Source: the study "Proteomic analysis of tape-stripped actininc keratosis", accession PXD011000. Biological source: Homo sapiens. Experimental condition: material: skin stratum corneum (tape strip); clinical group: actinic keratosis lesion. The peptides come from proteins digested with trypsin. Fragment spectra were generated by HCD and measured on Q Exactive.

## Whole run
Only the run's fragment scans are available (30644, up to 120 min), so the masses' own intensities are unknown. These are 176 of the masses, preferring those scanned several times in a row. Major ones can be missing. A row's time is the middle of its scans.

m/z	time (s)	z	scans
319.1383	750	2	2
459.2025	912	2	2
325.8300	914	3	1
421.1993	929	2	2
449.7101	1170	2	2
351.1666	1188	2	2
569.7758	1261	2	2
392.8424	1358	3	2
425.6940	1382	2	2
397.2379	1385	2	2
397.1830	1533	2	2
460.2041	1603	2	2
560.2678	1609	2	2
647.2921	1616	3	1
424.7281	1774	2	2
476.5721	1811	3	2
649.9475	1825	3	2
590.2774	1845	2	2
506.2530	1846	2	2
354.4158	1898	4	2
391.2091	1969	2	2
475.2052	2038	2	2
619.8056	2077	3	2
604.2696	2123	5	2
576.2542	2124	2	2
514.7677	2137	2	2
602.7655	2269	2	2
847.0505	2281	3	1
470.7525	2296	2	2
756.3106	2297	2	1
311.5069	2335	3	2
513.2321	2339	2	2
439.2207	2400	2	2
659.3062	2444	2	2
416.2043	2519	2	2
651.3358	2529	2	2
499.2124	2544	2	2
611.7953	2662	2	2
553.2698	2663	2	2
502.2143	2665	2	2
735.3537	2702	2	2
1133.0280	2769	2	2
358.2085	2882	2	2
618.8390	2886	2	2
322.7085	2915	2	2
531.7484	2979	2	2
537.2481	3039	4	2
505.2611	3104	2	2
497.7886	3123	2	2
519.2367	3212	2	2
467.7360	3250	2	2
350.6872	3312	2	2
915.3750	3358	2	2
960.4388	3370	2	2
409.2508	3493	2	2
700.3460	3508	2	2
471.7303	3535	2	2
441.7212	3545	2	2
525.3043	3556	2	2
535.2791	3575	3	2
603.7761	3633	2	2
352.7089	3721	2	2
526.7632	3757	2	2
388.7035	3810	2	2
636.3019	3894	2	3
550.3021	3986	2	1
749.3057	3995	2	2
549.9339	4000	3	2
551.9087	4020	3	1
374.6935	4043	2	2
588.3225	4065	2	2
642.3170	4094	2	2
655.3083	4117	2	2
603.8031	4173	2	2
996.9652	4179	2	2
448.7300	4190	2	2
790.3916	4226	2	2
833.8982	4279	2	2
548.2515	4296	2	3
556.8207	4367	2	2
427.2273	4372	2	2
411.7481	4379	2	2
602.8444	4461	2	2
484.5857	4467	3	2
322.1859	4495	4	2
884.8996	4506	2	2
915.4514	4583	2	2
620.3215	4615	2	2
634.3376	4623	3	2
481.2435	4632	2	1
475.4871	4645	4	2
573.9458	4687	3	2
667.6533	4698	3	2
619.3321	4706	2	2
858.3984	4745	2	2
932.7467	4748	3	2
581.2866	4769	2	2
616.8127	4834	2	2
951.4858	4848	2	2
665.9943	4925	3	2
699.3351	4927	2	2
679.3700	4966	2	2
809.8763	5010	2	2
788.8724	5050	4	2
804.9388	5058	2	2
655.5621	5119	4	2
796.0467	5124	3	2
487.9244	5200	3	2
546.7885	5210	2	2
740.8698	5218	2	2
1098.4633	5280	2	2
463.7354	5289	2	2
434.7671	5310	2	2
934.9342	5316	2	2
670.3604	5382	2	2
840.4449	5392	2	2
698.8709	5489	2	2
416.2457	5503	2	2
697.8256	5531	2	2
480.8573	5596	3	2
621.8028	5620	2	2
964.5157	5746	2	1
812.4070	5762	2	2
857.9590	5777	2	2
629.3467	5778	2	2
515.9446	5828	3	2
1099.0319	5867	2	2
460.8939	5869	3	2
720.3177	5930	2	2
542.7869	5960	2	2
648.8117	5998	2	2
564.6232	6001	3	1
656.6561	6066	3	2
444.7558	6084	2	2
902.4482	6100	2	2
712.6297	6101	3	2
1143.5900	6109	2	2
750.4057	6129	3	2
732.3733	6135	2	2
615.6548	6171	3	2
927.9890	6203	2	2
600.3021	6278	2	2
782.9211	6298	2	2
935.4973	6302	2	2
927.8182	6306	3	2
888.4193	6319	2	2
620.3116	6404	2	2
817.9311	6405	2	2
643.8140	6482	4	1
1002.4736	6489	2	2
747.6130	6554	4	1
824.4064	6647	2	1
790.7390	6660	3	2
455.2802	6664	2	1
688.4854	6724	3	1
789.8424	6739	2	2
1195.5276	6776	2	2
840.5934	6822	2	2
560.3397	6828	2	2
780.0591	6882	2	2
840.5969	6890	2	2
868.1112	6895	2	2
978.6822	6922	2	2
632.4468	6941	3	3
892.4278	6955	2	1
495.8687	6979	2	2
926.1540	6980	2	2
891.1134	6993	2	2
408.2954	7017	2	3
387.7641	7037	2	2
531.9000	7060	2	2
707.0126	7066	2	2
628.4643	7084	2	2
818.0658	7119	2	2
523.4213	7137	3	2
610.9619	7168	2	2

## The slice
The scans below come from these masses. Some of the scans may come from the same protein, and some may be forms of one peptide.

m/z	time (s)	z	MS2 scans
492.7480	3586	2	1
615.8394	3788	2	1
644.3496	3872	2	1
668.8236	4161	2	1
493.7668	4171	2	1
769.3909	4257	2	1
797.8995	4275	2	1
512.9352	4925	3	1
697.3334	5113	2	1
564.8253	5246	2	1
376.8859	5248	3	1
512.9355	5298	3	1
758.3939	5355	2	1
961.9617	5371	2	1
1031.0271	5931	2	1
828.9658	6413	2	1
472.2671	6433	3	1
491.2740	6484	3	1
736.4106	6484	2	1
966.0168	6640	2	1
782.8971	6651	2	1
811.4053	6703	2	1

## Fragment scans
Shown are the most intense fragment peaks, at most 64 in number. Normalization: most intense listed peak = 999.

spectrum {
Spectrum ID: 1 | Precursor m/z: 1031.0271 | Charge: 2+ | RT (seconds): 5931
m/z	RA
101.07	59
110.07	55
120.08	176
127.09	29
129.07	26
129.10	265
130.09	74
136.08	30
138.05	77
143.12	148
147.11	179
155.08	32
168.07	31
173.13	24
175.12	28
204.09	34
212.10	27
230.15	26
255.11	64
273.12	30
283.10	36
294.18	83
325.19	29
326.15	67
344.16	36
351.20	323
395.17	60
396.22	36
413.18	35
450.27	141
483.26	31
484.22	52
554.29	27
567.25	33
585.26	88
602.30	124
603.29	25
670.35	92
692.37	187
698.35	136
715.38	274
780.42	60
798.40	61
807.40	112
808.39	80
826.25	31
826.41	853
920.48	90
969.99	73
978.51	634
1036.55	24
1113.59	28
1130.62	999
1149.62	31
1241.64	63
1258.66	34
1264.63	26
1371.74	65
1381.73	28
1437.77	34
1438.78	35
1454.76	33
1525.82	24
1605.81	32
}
Matched peaks: nothing assigned
Peptide candidates: unassigned

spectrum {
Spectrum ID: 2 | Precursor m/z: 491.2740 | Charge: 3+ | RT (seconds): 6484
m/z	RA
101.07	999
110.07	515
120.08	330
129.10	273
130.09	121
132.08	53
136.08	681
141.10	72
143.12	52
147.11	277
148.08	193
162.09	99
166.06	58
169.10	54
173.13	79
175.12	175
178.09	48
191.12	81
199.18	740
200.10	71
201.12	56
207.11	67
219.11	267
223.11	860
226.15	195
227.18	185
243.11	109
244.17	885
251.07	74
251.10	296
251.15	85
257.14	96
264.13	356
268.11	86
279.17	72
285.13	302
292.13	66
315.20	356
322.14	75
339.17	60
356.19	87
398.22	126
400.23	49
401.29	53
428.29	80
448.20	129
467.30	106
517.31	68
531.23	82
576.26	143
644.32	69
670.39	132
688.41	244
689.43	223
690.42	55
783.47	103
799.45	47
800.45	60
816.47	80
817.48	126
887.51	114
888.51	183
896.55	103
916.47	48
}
Matched peaks: 101.07 [a1]; 110.07 [immonium H]; 120.08 [immonium F]; 129.10 [y1-18]; 130.09 [y1-17]; 136.08 [immonium Y]; 141.10 [internal-AP-28]; 147.11 [y1]; 169.10 [internal-AP]; 199.18 [internal-LL-28]; 226.15 [y2-18]; 227.18 [internal-LL]; 243.11 [internal-NQ]; 244.17 [y2]; 251.15 [internal-HL]; 257.14 [internal-FH-28]; 264.13 [a2]; 285.13 [internal-FH]; 292.13 [b2]; 315.20 [y3]; 356.19 [internal-LNQ]; 398.22 [internal-FHL]; 428.29 [y4]; 448.20 [internal-YFH]; 517.31 [y9(2+)]; 576.26 [b4]; 670.39 [y6]; 783.47 [y7]; 896.55 [y8]; 916.47 [b7]
Peptide candidates:
  (cam)-AYFHLLNQIAPK	0.70
From: Plastin-3 (PLS3, P13797) (or a close relative), if the peptide is right

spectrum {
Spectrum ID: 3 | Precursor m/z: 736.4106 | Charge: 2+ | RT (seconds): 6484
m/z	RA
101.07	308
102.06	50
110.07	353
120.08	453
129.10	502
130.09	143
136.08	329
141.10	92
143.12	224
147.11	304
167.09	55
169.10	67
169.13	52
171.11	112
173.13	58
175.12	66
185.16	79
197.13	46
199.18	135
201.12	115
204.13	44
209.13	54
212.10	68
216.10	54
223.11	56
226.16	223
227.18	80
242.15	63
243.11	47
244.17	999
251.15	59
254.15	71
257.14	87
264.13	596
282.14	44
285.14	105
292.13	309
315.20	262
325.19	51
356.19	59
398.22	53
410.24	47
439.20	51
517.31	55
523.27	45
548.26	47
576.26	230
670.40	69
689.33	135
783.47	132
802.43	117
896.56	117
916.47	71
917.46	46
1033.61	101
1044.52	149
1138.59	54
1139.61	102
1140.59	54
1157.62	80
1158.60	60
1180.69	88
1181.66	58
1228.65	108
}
Matched peaks: 101.07 [a1]; 110.07 [immonium H]; 120.08 [immonium F]; 129.10 [y1-18]; 130.09 [y1-17]; 136.08 [immonium Y]; 141.10 [internal-AP-28]; 147.11 [y1]; 169.10 [internal-AP]; 199.18 [internal-LL-28]; 226.16 [y2-18]; 227.18 [internal-LL]; 242.15 [internal-QI]; 243.11 [internal-NQ]; 244.17 [y2]; 251.15 [internal-HL]; 257.14 [internal-FH-28]; 264.13 [a2]; 285.14 [internal-FH]; 292.13 [b2]; 315.20 [y3]; 356.19 [internal-LNQ]; 398.22 [internal-FHL]; 410.24 [internal-QIAP]; 439.20 [b3]; 517.31 [y9(2+)]; 548.26 [a4]; 576.26 [b4]; 670.40 [y6]; 783.47 [y7]; 802.43 [b6]; 896.56 [y8]; 916.47 [b7]; 1033.61 [y9]; 1044.52 [b8]; 1139.61 [b9-18]; 1140.59 [b9-17]; 1157.62 [b9]; 1180.69 [y10]; 1228.65 [b10]
Peptide candidates:
  (cam)-AYFHLLNQIAPK	0.65
From: Plastin-3 (PLS3, P13797) (or a close relative), if the peptide is right

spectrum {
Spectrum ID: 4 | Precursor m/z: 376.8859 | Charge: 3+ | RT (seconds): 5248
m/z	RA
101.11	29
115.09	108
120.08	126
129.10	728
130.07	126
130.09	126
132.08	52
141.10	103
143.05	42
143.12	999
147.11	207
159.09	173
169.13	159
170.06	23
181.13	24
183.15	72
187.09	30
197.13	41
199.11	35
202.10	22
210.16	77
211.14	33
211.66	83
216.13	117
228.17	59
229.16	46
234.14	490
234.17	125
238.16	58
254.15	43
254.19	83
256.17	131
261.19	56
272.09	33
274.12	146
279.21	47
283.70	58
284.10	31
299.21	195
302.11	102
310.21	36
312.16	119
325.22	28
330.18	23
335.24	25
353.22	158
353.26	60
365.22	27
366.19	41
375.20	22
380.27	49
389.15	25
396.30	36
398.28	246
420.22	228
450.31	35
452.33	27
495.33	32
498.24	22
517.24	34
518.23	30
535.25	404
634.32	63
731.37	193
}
Matched peaks: 101.11 [immonium K]; 129.10 [y1-18]; 130.09 [y1-17]; 141.10 [b2-18(2+)]; 143.12 [a1]; 147.11 [y1]; 159.09 [immonium W]; 169.13 [internal-VP-28]; 197.13 [internal-VP]; 202.10 [y3-17(2+)]; 216.13 [y2-18]; 228.17 [internal-KV]; 234.14 [y2]; 274.12 [internal-WS]; 299.21 [b2]; 302.11 [internal-DW]; 312.16 [internal-PVD]; 325.22 [internal-KVP]; 366.19 [y6(2+)]; 380.27 [b3-18]; 389.15 [internal-DWS]; 398.28 [b3]; 420.22 [y3]; 495.33 [b4]; 517.24 [y4-18]; 518.23 [y4-17]; 535.25 [y4]; 634.32 [y5]; 731.37 [y6]
Peptide candidates:
  (cam)-IKVPVDWSK	0.70
From: Plastin-3 (PLS3, P13797), if the peptide is right

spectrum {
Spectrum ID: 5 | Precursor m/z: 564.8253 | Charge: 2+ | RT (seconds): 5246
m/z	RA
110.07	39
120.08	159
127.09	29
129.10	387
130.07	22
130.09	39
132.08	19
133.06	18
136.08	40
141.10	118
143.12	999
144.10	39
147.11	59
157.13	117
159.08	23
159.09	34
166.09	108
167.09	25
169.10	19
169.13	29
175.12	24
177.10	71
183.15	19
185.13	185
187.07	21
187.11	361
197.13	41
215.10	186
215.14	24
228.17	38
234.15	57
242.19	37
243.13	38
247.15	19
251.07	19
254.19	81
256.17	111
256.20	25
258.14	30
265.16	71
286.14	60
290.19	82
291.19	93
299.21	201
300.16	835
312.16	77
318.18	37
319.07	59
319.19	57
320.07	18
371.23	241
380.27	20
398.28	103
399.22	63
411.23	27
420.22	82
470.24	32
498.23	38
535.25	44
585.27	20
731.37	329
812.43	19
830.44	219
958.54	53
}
Matched peaks: 129.10 [y1-18]; 130.09 [y1-17]; 143.12 [a1]; 147.11 [y1]; 159.09 [immonium W]; 234.15 [y2]; 299.21 [b2]; 312.16 [internal-PVD]; 380.27 [b3-18]; 398.28 [b3]; 411.23 [internal-VPVD]; 420.22 [y3]; 498.23 [internal-PVDW]; 535.25 [y4]; 585.27 [internal-PVDWS]; 731.37 [y6]; 812.43 [y7-18]; 830.44 [y7]; 958.54 [y8]
Peptide candidates:
  (cam)-IKVPVDWSK	0.85
From: Plastin-3 (PLS3, P13797)

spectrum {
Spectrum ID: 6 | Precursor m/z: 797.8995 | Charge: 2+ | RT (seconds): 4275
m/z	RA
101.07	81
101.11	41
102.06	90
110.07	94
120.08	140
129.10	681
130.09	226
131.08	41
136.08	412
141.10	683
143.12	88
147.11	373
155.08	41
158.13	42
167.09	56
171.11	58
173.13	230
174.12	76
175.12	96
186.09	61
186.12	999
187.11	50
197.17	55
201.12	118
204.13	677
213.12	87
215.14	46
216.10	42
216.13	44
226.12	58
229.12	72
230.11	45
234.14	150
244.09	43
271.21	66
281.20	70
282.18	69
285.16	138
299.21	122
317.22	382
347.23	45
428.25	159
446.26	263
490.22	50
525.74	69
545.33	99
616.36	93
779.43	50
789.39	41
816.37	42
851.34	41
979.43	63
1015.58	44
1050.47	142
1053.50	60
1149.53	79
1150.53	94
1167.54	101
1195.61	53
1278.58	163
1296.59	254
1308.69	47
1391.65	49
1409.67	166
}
Matched peaks: 101.11 [immonium K]; 102.06 [immonium E]; 129.10 [y1-18]; 130.09 [y1-17]; 136.08 [immonium Y]; 143.12 [internal-AV-28]; 147.11 [y1]; 158.13 [a1]; 171.11 [internal-AV]; 186.12 [b1]; 187.11 [y2-17]; 201.12 [internal-VE-28]; 204.13 [y2]; 216.10 [internal-EN-28]; 229.12 [internal-VE]; 244.09 [internal-EN]; 271.21 [a2]; 281.20 [b2-18]; 282.18 [b2-17]; 299.21 [b2]; 317.22 [y3]; 428.25 [b3]; 446.26 [y4]; 490.22 [b7(2+)]; 525.74 [b8(2+)]; 545.33 [y5]; 616.36 [y6]; 779.43 [y7]; 789.39 [prec-17(2+)]; 816.37 [b6]; 979.43 [b7]; 1050.47 [b8]; 1053.50 [y9]; 1149.53 [b9]; 1150.53 [y10-17]; 1167.54 [y10]; 1278.58 [b10]; 1296.59 [y11]; 1391.65 [b11]; 1409.67 [y12]
Peptide candidates:
  (cam)-KLENC(cam)NYAVELGK	0.75
  (cam)-KIENC(cam)NYAVELGK	0.10
The I/L forms fit the peaks equally well.
From: Plastin-3 (PLS3, P13797) (or a close relative)

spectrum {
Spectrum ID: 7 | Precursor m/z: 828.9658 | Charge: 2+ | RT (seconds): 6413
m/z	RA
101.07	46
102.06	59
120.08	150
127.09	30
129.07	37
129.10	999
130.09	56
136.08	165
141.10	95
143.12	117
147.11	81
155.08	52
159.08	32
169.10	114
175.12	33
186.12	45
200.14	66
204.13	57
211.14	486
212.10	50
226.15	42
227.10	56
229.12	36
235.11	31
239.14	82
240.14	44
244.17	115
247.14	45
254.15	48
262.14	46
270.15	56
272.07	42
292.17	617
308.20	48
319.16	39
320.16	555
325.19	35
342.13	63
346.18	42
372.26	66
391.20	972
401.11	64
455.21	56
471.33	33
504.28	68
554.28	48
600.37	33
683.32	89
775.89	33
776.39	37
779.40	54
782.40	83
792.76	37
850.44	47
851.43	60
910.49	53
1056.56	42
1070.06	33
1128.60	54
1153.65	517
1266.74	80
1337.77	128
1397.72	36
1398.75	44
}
Matched peaks: 102.06 [immonium E]; 129.10 [a1]; 130.09 [y1-17]; 136.08 [immonium Y]; 147.11 [y1]; 211.14 [internal-LP]; 226.15 [y2-18]; 227.10 [internal-PE]; 229.12 [internal-DL]; 235.11 [internal-YA]; 244.17 [y2]; 292.17 [a2]; 320.16 [b2]; 342.13 [internal-PED]; 372.26 [y3]; 391.20 [b3]; 455.21 [internal-LPED]; 471.33 [y4]; 504.28 [b4]; 554.28 [internal-PEDLV]; 600.37 [y5]; 683.32 [internal-PEDLVE]; 1153.65 [y10]; 1266.74 [y11]; 1337.77 [y12]
Peptide candidates:
  (cam)-VYALPEDLVEVKPK	0.65
From: Plastin-3 (PLS3, P13797), if the peptide is right

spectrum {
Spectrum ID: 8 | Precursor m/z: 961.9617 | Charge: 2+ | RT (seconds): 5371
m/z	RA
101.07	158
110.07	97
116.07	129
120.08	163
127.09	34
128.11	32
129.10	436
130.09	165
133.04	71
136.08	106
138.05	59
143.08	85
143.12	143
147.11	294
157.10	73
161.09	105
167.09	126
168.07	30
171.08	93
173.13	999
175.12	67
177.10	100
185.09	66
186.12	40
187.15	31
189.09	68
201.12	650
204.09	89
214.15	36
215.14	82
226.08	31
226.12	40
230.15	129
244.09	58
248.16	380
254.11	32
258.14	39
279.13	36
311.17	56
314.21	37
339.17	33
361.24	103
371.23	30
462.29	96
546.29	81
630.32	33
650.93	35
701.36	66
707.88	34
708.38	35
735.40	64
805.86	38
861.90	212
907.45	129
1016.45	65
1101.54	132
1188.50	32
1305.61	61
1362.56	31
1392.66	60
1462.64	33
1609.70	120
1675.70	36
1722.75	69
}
Matched peaks: 110.07 [immonium H]; 120.08 [immonium F]; 129.10 [y1-18]; 130.09 [y1-17]; 133.04 [immonium C(cam)]; 147.11 [y1]; 173.13 [a2]; 187.15 [internal-LT-28]; 201.12 [b2]; 215.14 [internal-LT]; 230.15 [y2-18]; 248.16 [y2]; 314.21 [b3]; 361.24 [y3]; 371.23 [b4]; 462.29 [y4]; 735.40 [y6]; 861.90 [y15(2+)]; 907.45 [y8]; 1016.45 [b9]; 1101.54 [y9]; 1188.50 [b11]; 1305.61 [y11]; 1392.66 [y12]; 1609.70 [y14]
Peptide candidates:
  TVIGC(cam)SGFH(cam)GDC(cam)LTLTK	0.75
From: Proteasome subunit beta type-1 (PSMB1, P20618), if the peptide is right

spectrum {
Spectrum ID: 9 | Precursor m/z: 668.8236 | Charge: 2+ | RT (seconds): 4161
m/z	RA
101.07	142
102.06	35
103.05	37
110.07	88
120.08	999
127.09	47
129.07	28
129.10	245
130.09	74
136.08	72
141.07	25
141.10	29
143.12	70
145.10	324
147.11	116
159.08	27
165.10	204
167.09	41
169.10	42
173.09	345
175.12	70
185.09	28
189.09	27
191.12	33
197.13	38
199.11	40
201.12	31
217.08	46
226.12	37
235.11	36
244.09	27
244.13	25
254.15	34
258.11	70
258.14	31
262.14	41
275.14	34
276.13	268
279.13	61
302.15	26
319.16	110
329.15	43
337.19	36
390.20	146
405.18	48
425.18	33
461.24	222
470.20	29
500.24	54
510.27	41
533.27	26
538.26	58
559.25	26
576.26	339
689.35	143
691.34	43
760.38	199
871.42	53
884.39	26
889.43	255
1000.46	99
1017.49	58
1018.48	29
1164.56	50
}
Matched peaks: 101.07 [immonium Q]; 102.06 [immonium E]; 120.08 [immonium F]; 129.07 [internal-AG]; 129.10 [y1-18]; 130.09 [y1-17]; 145.10 [a2]; 147.11 [y1]; 173.09 [b2]; 244.09 [internal-AGD]; 244.13 [y2-18]; 258.11 [internal-QE]; 262.14 [y2]; 276.13 [internal-FQ]; 302.15 [b3-18]; 319.16 [y3]; 329.15 [internal-QEA]; 390.20 [y4]; 405.18 [internal-FQE]; 461.24 [y5]; 500.24 [y10-18(2+)]; 559.25 [b5-18]; 576.26 [y6]; 689.35 [y7]; 760.38 [y8]; 871.42 [y9-18]; 889.43 [y9]; 1017.49 [y10]; 1018.48 [b10]; 1164.56 [y11]
Peptide candidates:
  TAFQEALDAAGDK	0.99
From: Thioredoxin (TXN, P10599)

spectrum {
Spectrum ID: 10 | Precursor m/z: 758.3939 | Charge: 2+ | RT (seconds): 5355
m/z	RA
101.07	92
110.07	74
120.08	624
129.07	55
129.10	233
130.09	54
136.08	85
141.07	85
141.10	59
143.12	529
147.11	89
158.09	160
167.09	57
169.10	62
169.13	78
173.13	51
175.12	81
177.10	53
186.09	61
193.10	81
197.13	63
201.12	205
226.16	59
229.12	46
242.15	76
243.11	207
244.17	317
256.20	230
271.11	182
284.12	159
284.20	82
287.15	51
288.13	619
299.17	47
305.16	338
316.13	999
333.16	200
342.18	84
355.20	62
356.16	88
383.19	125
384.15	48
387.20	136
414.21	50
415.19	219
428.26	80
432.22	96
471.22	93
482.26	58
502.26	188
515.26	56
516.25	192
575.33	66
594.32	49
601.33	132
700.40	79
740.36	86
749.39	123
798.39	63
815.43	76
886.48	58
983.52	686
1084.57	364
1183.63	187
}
Matched peaks: 101.07 [immonium Q]; 120.08 [immonium F]; 129.10 [y1-18]; 130.09 [y1-17]; 141.10 [internal-PA-28]; 147.11 [y1]; 158.09 [a1]; 169.10 [internal-PA]; 173.13 [internal-VT-28]; 186.09 [b1]; 201.12 [internal-VT]; 226.16 [y2-18]; 244.17 [y2]; 284.12 [internal-PAD]; 305.16 [a2]; 316.13 [b2-17]; 333.16 [b2]; 383.19 [internal-PADV]; 414.21 [b3-18]; 432.22 [b3]; 482.26 [internal-PADVV]; 502.26 [y5]; 515.26 [b4-18]; 516.25 [b4-17]; 601.33 [y6]; 700.40 [y7]; 749.39 [prec-18(2+)]; 798.39 [b7-18]; 815.43 [y8]; 983.52 [y10]; 1084.57 [y11]; 1183.63 [y12]
Peptide candidates:
  (cam)-QFVTPADVVSGNPK	0.40
From: Plastin-3 (PLS3, P13797) (or a close relative), if the peptide is right

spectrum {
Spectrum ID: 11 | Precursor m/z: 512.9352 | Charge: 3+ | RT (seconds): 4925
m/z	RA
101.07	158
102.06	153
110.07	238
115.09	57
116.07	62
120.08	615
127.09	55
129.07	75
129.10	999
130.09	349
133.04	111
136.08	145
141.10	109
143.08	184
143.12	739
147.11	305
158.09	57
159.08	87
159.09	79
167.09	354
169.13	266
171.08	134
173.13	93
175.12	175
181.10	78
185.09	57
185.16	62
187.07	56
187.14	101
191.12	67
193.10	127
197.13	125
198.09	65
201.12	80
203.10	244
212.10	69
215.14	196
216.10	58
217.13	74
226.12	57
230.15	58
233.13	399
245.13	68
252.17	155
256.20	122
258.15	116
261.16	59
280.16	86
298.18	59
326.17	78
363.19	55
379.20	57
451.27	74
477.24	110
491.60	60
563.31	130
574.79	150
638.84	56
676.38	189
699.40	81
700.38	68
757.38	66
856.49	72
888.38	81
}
Matched peaks: 102.06 [immonium E]; 110.07 [immonium H]; 120.08 [immonium F]; 129.10 [y1-18]; 130.09 [y1-17]; 147.11 [y1]; 197.13 [b2-64]; 233.13 [a2]; 258.15 [y2-18]; 363.19 [y3]; 379.20 [y6(2+)]; 491.60 [prec-64(3+)]; 563.31 [y5]; 574.79 [y9(2+)]; 638.84 [y10(2+)]; 757.38 [y6]
Peptide candidates:
  M(ox)IKPFFH(cam)SLSEK	0.90
From: Thioredoxin (TXN, P10599)

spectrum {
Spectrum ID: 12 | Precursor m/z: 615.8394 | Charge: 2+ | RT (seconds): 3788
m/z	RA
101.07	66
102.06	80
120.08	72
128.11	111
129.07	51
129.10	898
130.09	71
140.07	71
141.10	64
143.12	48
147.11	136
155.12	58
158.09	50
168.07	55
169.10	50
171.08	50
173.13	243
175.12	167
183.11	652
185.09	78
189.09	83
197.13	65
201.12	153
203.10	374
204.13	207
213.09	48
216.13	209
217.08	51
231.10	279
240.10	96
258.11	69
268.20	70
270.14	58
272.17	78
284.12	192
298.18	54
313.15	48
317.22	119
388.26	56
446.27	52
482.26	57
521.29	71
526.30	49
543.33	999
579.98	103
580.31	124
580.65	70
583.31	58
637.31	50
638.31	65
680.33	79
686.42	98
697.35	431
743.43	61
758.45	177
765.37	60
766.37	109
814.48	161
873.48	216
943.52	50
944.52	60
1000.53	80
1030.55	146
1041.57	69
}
Matched peaks: 101.07 [immonium Q]; 102.06 [immonium E]; 129.10 [y1-18]; 130.09 [y1-17]; 147.11 [y1]; 173.13 [a2]; 183.11 [b2-18]; 201.12 [b2]; 240.10 [internal-EGA-18]; 258.11 [internal-EGA]; 270.14 [b3-18]; 388.26 [y3]; 686.42 [y6]; 697.35 [b8-18]; 814.48 [y8]; 943.52 [y9]; 1030.55 [y10]
Peptide candidates:
  VTSEGAGLQLQK	0.99
From: Lysosomal alpha-glucosidase (GAA, P10253)

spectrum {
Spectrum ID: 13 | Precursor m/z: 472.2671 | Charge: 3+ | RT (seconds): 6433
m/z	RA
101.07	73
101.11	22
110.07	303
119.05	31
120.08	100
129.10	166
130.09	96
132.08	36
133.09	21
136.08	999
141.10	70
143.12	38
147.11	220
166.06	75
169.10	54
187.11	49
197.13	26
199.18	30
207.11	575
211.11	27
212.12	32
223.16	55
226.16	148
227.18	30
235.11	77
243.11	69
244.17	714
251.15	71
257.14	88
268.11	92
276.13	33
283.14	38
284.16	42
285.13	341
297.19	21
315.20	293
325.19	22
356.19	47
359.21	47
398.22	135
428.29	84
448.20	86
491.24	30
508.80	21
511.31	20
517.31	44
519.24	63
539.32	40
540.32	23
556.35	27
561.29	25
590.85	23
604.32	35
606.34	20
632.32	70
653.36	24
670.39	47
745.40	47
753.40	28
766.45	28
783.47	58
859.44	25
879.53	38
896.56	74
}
Matched peaks: 101.07 [immonium Q]; 101.11 [immonium K]; 110.07 [immonium H]; 120.08 [immonium F]; 129.10 [y1-18]; 130.09 [y1-17]; 136.08 [immonium Y]; 141.10 [internal-AP-28]; 147.11 [y1]; 169.10 [internal-AP]; 199.18 [internal-LL-28]; 207.11 [a2]; 223.16 [internal-HL-28]; 226.16 [y2-18]; 227.18 [internal-LL]; 235.11 [b2]; 243.11 [internal-NQ]; 244.17 [y2]; 251.15 [internal-HL]; 257.14 [internal-FH-28]; 285.13 [internal-FH]; 297.19 [y3-18]; 315.20 [y3]; 356.19 [internal-LNQ]; 398.22 [internal-FHL]; 428.29 [y4]; 448.20 [internal-YFH]; 491.24 [a4]; 508.80 [y9-17(2+)]; 511.31 [internal-FHLL]; 517.31 [y9(2+)]; 519.24 [b4]; 539.32 [y5-17]; 556.35 [y5]; 561.29 [internal-YFHL]; 590.85 [y10(2+)]; 604.32 [a5]; 632.32 [b5]; 653.36 [y6-17]; 670.39 [y6]; 745.40 [b6]; 766.45 [y7-17]; 783.47 [y7]; 859.44 [b7]; 879.53 [y8-17]; 896.56 [y8]
Peptide candidates:
  AYFHLLNQIAPK	0.99
From: Plastin-3 (PLS3, P13797) (or a close relative)

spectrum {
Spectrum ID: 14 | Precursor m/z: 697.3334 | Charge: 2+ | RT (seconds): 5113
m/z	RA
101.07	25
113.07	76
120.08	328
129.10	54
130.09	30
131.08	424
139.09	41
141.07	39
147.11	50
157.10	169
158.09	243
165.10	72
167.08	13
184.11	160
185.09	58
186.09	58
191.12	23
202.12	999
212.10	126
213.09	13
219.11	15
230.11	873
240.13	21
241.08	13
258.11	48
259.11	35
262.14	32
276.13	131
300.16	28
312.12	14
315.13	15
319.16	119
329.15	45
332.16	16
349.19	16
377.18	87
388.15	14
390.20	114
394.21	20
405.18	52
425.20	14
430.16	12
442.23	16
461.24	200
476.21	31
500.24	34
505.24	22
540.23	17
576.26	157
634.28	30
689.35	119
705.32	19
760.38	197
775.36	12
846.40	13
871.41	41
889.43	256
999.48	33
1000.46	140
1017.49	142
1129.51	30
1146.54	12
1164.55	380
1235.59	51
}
Against scan 9, this peptide measures about 57.02 Da heavier. Shared peaks include scan 9's y4, y5, y6, y7, y8, y9, y10 and y11. Shifted by that mass: that scan's b2 to 230.11.
Matched peaks: 101.07 [immonium Q]; 120.08 [immonium F]; 129.10 [y1-18]; 130.09 [y1-17]; 131.08 [a1]; 147.11 [y1]; 191.12 [internal-AF-28]; 202.12 [a2]; 212.10 [b2-18]; 219.11 [internal-AF]; 230.11 [b2]; 258.11 [internal-QE]; 262.14 [y2]; 276.13 [internal-FQ]; 300.16 [internal-ALD]; 315.13 [internal-DAAG]; 319.16 [y3]; 329.15 [internal-QEA]; 349.19 [a3]; 377.18 [b3]; 390.20 [y4]; 405.18 [internal-FQE]; 442.23 [internal-QEAL]; 461.24 [y5]; 476.21 [internal-AFQE]; 500.24 [y10-18(2+)]; 505.24 [b4]; 576.26 [y6]; 634.28 [b5]; 689.35 [y7]; 705.32 [b6]; 760.38 [y8]; 871.41 [y9-18]; 889.43 [y9]; 999.48 [y10-18]; 1000.46 [y10-17]; 1017.49 [y10]; 1146.54 [y11-18]; 1164.55 [y11]; 1235.59 [y12]
Peptide candidates:
  (cam)-TAFQEALDAAGDK	0.80
From: Thioredoxin (TXN, P10599), if the peptide is right

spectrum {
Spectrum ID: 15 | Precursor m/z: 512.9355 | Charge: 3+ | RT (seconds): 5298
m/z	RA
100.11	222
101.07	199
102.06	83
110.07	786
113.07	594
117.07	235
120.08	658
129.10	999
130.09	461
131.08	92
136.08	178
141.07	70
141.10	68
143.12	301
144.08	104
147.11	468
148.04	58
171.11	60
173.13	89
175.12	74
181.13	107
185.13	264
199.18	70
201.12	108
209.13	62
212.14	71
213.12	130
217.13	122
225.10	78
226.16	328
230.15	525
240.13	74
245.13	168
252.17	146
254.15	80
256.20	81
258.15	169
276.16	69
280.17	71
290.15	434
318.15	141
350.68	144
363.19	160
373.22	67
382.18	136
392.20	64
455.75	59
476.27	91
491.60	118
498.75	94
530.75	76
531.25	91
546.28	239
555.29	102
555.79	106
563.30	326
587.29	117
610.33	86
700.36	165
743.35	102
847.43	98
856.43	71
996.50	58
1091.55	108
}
The same precursor as scan 11, but 6 min later. A modification may sit on another residue here, which would move the fragments between the two sites. Recurring here: that scan's y1, y3 and y5.
Matched peaks: 102.06 [immonium E]; 110.07 [immonium H]; 120.08 [immonium F]; 129.10 [y1-18]; 130.09 [y1-17]; 147.11 [y1]; 254.15 [b2-64]; 258.15 [y2-18]; 276.16 [y2]; 290.15 [a2]; 318.15 [b2]; 350.68 [y6(2+)]; 363.19 [y3]; 373.22 [internal-KPF]; 392.20 [internal-PFF]; 476.27 [y4]; 491.60 [prec-64(3+)]; 546.28 [y9(2+)]; 563.30 [y5]; 610.33 [y10(2+)]; 700.36 [y6]; 847.43 [y7]; 1091.55 [y9]
Peptide candidates:
  (cam)-M(ox)IKPFFHSLSEK	0.55
From: Thioredoxin (TXN, P10599), if the peptide is right

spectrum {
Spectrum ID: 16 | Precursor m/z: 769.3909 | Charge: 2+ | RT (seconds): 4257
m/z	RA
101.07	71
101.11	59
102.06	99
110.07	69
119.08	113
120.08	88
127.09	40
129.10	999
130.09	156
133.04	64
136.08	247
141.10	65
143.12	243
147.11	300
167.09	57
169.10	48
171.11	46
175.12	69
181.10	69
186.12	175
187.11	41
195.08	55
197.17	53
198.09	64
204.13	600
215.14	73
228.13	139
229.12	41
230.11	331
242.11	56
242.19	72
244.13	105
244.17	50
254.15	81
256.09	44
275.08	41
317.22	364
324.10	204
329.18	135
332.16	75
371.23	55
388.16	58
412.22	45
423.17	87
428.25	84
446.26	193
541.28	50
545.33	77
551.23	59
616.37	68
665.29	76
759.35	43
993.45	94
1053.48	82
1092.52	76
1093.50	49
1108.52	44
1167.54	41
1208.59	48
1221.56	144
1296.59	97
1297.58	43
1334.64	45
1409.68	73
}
Matched peaks: 101.11 [a1]; 102.06 [immonium E]; 129.10 [y1-18]; 130.09 [y1-17]; 133.04 [immonium C(cam)]; 136.08 [immonium Y]; 147.11 [y1]; 186.12 [y2-18]; 187.11 [y2-17]; 204.13 [y2]; 242.19 [b2]; 317.22 [y3]; 371.23 [b3]; 428.25 [y4-18]; 446.26 [y4]; 545.33 [y5]; 616.37 [y6]; 759.35 [b6]; 993.45 [b8]; 1092.52 [b9]; 1167.54 [y10]; 1221.56 [b10]; 1296.59 [y11]; 1334.64 [b11]; 1409.68 [y12]
Peptide candidates:
  KLENC(cam)NYAVELGK	0.85
  KIENC(cam)NYAVELGK	0.10
The I/L forms fit the peaks equally well.
From: Plastin-3 (PLS3, P13797) (or a close relative)

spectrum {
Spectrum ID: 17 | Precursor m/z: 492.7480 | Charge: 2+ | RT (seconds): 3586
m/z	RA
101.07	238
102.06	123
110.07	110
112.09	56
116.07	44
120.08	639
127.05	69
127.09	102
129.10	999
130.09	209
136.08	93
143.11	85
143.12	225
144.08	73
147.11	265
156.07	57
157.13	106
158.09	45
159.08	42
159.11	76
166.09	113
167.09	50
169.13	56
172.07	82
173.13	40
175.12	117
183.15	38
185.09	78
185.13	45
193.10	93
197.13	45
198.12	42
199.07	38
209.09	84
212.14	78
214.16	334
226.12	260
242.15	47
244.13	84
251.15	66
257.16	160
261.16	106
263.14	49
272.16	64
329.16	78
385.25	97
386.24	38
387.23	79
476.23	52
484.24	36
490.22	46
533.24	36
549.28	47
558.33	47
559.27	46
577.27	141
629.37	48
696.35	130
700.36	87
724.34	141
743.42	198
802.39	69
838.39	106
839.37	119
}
Matched peaks: 112.09 [immonium R-17]; 120.08 [immonium F]; 129.10 [y1-18]; 130.09 [y1-17]; 147.11 [y1]; 244.13 [y2-17]; 261.16 [y2]; 329.16 [b2]; 476.23 [b3]; 484.24 [prec-17(2+)]; 549.28 [a4]; 559.27 [b4-18]; 577.27 [b4]; 696.35 [a5]; 724.34 [b5]; 838.39 [b6]
Peptide candidates:
  (cam)-RDFTFNK	0.60
  RD(cam)FTFNK	0.10
Positional isomers that this scan does not fully resolve.
From: Lysosomal alpha-glucosidase (GAA, P10253), if the peptide is right

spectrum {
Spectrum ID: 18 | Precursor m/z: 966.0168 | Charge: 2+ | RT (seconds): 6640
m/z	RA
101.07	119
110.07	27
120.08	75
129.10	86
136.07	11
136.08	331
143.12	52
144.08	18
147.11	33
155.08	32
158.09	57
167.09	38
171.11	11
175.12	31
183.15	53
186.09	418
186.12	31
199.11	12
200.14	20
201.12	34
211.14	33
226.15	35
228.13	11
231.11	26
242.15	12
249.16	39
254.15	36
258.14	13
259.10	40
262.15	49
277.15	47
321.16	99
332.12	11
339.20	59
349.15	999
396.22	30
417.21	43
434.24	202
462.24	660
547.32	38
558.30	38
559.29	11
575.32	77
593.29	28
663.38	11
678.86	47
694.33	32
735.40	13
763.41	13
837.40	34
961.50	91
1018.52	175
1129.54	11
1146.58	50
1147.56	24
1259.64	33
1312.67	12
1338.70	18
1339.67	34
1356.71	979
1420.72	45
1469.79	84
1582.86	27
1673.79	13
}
Matched peaks: 101.07 [a1]; 136.08 [immonium Y]; 143.12 [internal-GL-28]; 155.08 [internal-GP]; 158.09 [a2]; 171.11 [internal-GL]; 175.12 [y1]; 183.15 [internal-IP-28]; 186.09 [b2]; 211.14 [internal-IP]; 242.15 [internal-LQ]; 249.16 [internal-YI-28]; 262.15 [y2]; 277.15 [internal-YI]; 321.16 [a3]; 339.20 [internal-PLQ]; 349.15 [b3]; 396.22 [internal-PLQG]; 434.24 [a4]; 462.24 [b4]; 547.32 [a5]; 575.32 [b5]; 593.29 [y5]; 678.86 [y13(2+)]; 694.33 [y6]; 735.40 [y14(2+)]; 961.50 [y9]; 1018.52 [y10]; 1129.54 [y11-17]; 1146.58 [y11]; 1338.70 [y13-18]; 1339.67 [y13-17]; 1356.71 [y13]; 1469.79 [y14]
Peptide candidates:
  (cam)-AGYIIPLQGPGLTTTESR	0.75
From: Lysosomal alpha-glucosidase (GAA, P10253), if the peptide is right

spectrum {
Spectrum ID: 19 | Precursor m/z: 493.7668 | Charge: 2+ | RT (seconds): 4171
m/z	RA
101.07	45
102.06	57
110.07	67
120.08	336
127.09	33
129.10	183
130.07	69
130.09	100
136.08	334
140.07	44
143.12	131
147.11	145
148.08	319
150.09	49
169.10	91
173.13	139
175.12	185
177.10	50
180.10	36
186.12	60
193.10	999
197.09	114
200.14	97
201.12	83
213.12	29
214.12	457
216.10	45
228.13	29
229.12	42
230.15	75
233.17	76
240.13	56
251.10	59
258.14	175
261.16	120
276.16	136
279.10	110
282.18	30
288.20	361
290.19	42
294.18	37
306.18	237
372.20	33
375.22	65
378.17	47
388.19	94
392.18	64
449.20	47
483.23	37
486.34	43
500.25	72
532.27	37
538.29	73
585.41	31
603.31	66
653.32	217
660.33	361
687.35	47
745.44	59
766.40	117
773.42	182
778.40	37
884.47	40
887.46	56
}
Matched peaks: 102.06 [immonium E]; 175.12 [y1]; 186.12 [a2]; 197.09 [b2-17]; 214.12 [b2]; 288.20 [y2]; 532.27 [y4]; 603.31 [y5]; 660.33 [y6]; 773.42 [y7]; 887.46 [y8]
Peptide candidates:
  VNIGAEDLR	0.99
From: Plastin-3 (PLS3, P13797)

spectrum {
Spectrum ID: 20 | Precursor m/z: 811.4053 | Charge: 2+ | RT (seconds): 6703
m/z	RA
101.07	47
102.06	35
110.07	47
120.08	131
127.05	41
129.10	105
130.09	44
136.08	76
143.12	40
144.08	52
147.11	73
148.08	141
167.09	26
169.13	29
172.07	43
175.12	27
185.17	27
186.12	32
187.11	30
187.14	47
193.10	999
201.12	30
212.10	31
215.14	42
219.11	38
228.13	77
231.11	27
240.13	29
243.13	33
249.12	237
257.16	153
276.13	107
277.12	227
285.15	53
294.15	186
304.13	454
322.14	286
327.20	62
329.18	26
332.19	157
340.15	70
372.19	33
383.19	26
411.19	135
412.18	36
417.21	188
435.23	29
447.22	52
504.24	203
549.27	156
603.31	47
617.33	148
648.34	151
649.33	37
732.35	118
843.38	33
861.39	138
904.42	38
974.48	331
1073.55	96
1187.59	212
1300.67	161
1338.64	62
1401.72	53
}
Matched peaks: 101.07 [immonium Q]; 102.06 [immonium E]; 129.10 [y1-18]; 130.09 [y1-17]; 136.08 [immonium Y]; 147.11 [y1]; 187.14 [internal-TL-28]; 193.10 [a1]; 215.14 [internal-TL]; 228.13 [internal-LN]; 243.13 [internal-LE]; 257.16 [y2-18]; 294.15 [a2]; 304.13 [b2-18]; 322.14 [b2]; 327.20 [internal-LNV]; 329.18 [internal-TLN]; 332.19 [y3]; 417.21 [b3-18]; 435.23 [b3]; 447.22 [y4]; 504.24 [y5]; 549.27 [b4]; 617.33 [y6]; 648.34 [b5]; 732.35 [y7]; 843.38 [y8-18]; 861.39 [y8]; 974.48 [y9]; 1073.55 [y10]; 1187.59 [y11]; 1300.67 [y12]; 1401.72 [y13]
Peptide candidates:
  (cam)-YTLNVLEDLGDGQK	0.90
From: Plastin-3 (PLS3, P13797)

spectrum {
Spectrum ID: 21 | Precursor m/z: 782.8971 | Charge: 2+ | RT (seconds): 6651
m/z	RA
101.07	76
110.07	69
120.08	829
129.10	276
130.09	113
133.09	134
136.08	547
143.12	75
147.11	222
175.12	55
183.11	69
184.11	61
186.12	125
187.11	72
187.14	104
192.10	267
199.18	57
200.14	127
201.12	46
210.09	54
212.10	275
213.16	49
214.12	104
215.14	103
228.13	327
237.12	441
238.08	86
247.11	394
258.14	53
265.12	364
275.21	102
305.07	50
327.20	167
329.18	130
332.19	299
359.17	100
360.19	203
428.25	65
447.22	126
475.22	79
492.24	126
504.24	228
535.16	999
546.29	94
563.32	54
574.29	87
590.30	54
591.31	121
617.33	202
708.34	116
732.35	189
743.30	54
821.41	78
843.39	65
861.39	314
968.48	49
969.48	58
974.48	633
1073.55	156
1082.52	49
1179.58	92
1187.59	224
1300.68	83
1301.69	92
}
Compared with scan 20, the neutral mass is about 57.02 Da lighter. The peaks in common include scan 20's y5, y6, y7, y8, y9, y10, y11 and y12. Shifted by that mass: that scan's b2 to 265.12, b4 to 492.24, b5 to 591.31.
Matched peaks: 101.07 [immonium Q]; 129.10 [y1-18]; 130.09 [y1-17]; 136.08 [immonium Y]; 147.11 [y1]; 186.12 [internal-NV-28]; 187.14 [internal-TL-28]; 200.14 [internal-LN-28]; 213.16 [internal-VL]; 214.12 [internal-NV]; 215.14 [internal-TL]; 228.13 [internal-LN]; 237.12 [a2]; 247.11 [b2-18]; 258.14 [y2-17]; 265.12 [b2]; 327.20 [internal-LNV]; 329.18 [internal-TLN]; 332.19 [y3]; 360.19 [b3-18]; 428.25 [internal-TLNV]; 447.22 [y4]; 475.22 [b4-17]; 492.24 [b4]; 504.24 [y5]; 563.32 [a5]; 574.29 [b5-17]; 591.31 [b5]; 617.33 [y6]; 732.35 [y7]; 843.39 [y8-18]; 861.39 [y8]; 974.48 [y9]; 1073.55 [y10]; 1187.59 [y11]; 1300.68 [y12]; 1301.69 [y12 M+1]
Peptide candidates:
  YTLNVLEDLGDGQK	0.99
From: Plastin-3 (PLS3, P13797)

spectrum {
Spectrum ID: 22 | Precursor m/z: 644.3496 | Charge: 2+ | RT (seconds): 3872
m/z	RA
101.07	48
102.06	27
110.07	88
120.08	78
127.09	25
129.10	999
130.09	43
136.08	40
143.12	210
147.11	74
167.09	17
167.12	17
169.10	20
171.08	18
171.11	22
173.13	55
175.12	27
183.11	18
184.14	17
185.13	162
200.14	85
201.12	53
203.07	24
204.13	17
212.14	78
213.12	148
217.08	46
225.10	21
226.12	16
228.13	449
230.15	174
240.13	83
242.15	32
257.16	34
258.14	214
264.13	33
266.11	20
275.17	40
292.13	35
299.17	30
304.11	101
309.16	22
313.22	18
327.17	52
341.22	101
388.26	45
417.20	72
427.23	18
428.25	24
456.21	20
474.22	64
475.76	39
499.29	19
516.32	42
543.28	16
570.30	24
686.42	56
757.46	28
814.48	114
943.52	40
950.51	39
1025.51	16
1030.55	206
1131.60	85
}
Compared with scan 12, this peptide measures about 57.02 Da heavier. Recurring here: scan 12's y1, y3, y6, y8, y9 and y10. Moved by the same mass: scan 12's b2 to 258.14.
Matched peaks: 101.07 [immonium Q]; 102.06 [immonium E]; 129.10 [a1]; 130.09 [y1-17]; 143.12 [internal-GL-28]; 147.11 [y1]; 171.11 [internal-GL]; 217.08 [internal-SE]; 230.15 [a2]; 240.13 [b2-18]; 242.15 [internal-LQ]; 257.16 [y2-18]; 258.14 [b2]; 275.17 [y2]; 299.17 [internal-GLQ]; 327.17 [b3-18]; 388.26 [y3]; 456.21 [b4-18]; 474.22 [b4]; 499.29 [y4-17]; 516.32 [y4]; 686.42 [y6]; 757.46 [y7]; 814.48 [y8]; 943.52 [y9]; 1030.55 [y10]; 1131.60 [y11]
Peptide candidates:
  (cam)-VTSEGAGLQLQK	0.90
From: Lysosomal alpha-glucosidase (GAA, P10253)

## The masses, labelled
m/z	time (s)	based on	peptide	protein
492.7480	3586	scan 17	(cam)-RDFTFNK (uncertain)	GAA, if the peptide is right
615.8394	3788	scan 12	VTSEGAGLQLQK	GAA
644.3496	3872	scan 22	(cam)-VTSEGAGLQLQK	GAA
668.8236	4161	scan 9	TAFQEALDAAGDK	TXN
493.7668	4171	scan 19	VNIGAEDLR	PLS3
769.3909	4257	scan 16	KLENC(cam)NYAVELGK	PLS3 (or a close relative)
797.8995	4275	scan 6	(cam)-KLENC(cam)NYAVELGK (I or L uncertain)	PLS3 (or a close relative)
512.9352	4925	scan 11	M(ox)IKPFFH(cam)SLSEK	TXN
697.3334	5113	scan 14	(cam)-TAFQEALDAAGDK (uncertain)	TXN, if the peptide is right
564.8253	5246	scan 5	(cam)-IKVPVDWSK	PLS3
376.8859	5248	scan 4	(cam)-IKVPVDWSK (uncertain)	PLS3, if the peptide is right
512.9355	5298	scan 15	(cam)-M(ox)IKPFFHSLSEK (uncertain)	TXN, if the peptide is right
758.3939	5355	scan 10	(cam)-QFVTPADVVSGNPK (only a guess)	PLS3 (or a close relative), if the peptide is right
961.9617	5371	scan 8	TVIGC(cam)SGFH(cam)GDC(cam)LTLTK (uncertain)	PSMB1, if the peptide is right
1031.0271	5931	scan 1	unlabelled	-
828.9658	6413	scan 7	(cam)-VYALPEDLVEVKPK (uncertain)	PLS3, if the peptide is right
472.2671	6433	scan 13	AYFHLLNQIAPK	PLS3 (or a close relative)
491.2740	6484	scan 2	(cam)-AYFHLLNQIAPK (uncertain)	PLS3 (or a close relative), if the peptide is right
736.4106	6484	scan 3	(cam)-AYFHLLNQIAPK (uncertain)	PLS3 (or a close relative), if the peptide is right
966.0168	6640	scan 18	(cam)-AGYIIPLQGPGLTTTESR (uncertain)	GAA, if the peptide is right
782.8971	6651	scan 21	YTLNVLEDLGDGQK	PLS3
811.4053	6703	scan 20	(cam)-YTLNVLEDLGDGQK	PLS3

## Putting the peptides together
- Scans 5, 6, 13, 16, 19, 20 and 21: 5 peptides of Plastin-3 (PLS3, P13797). These scans cover residues 212-220, 301-312, 436-444, 459-471 and 505-518 of its 630 residues. 2 of the peptides could also come from a close relative. Scans 2, 3, 4, 7 and 10 may belong here too.
- Scans 9 and 11: 2 peptides of Thioredoxin (TXN, P10599). These scans cover residues 9-21 and 37-48 of its 105 residues. Scans 14 and 15 may belong here too.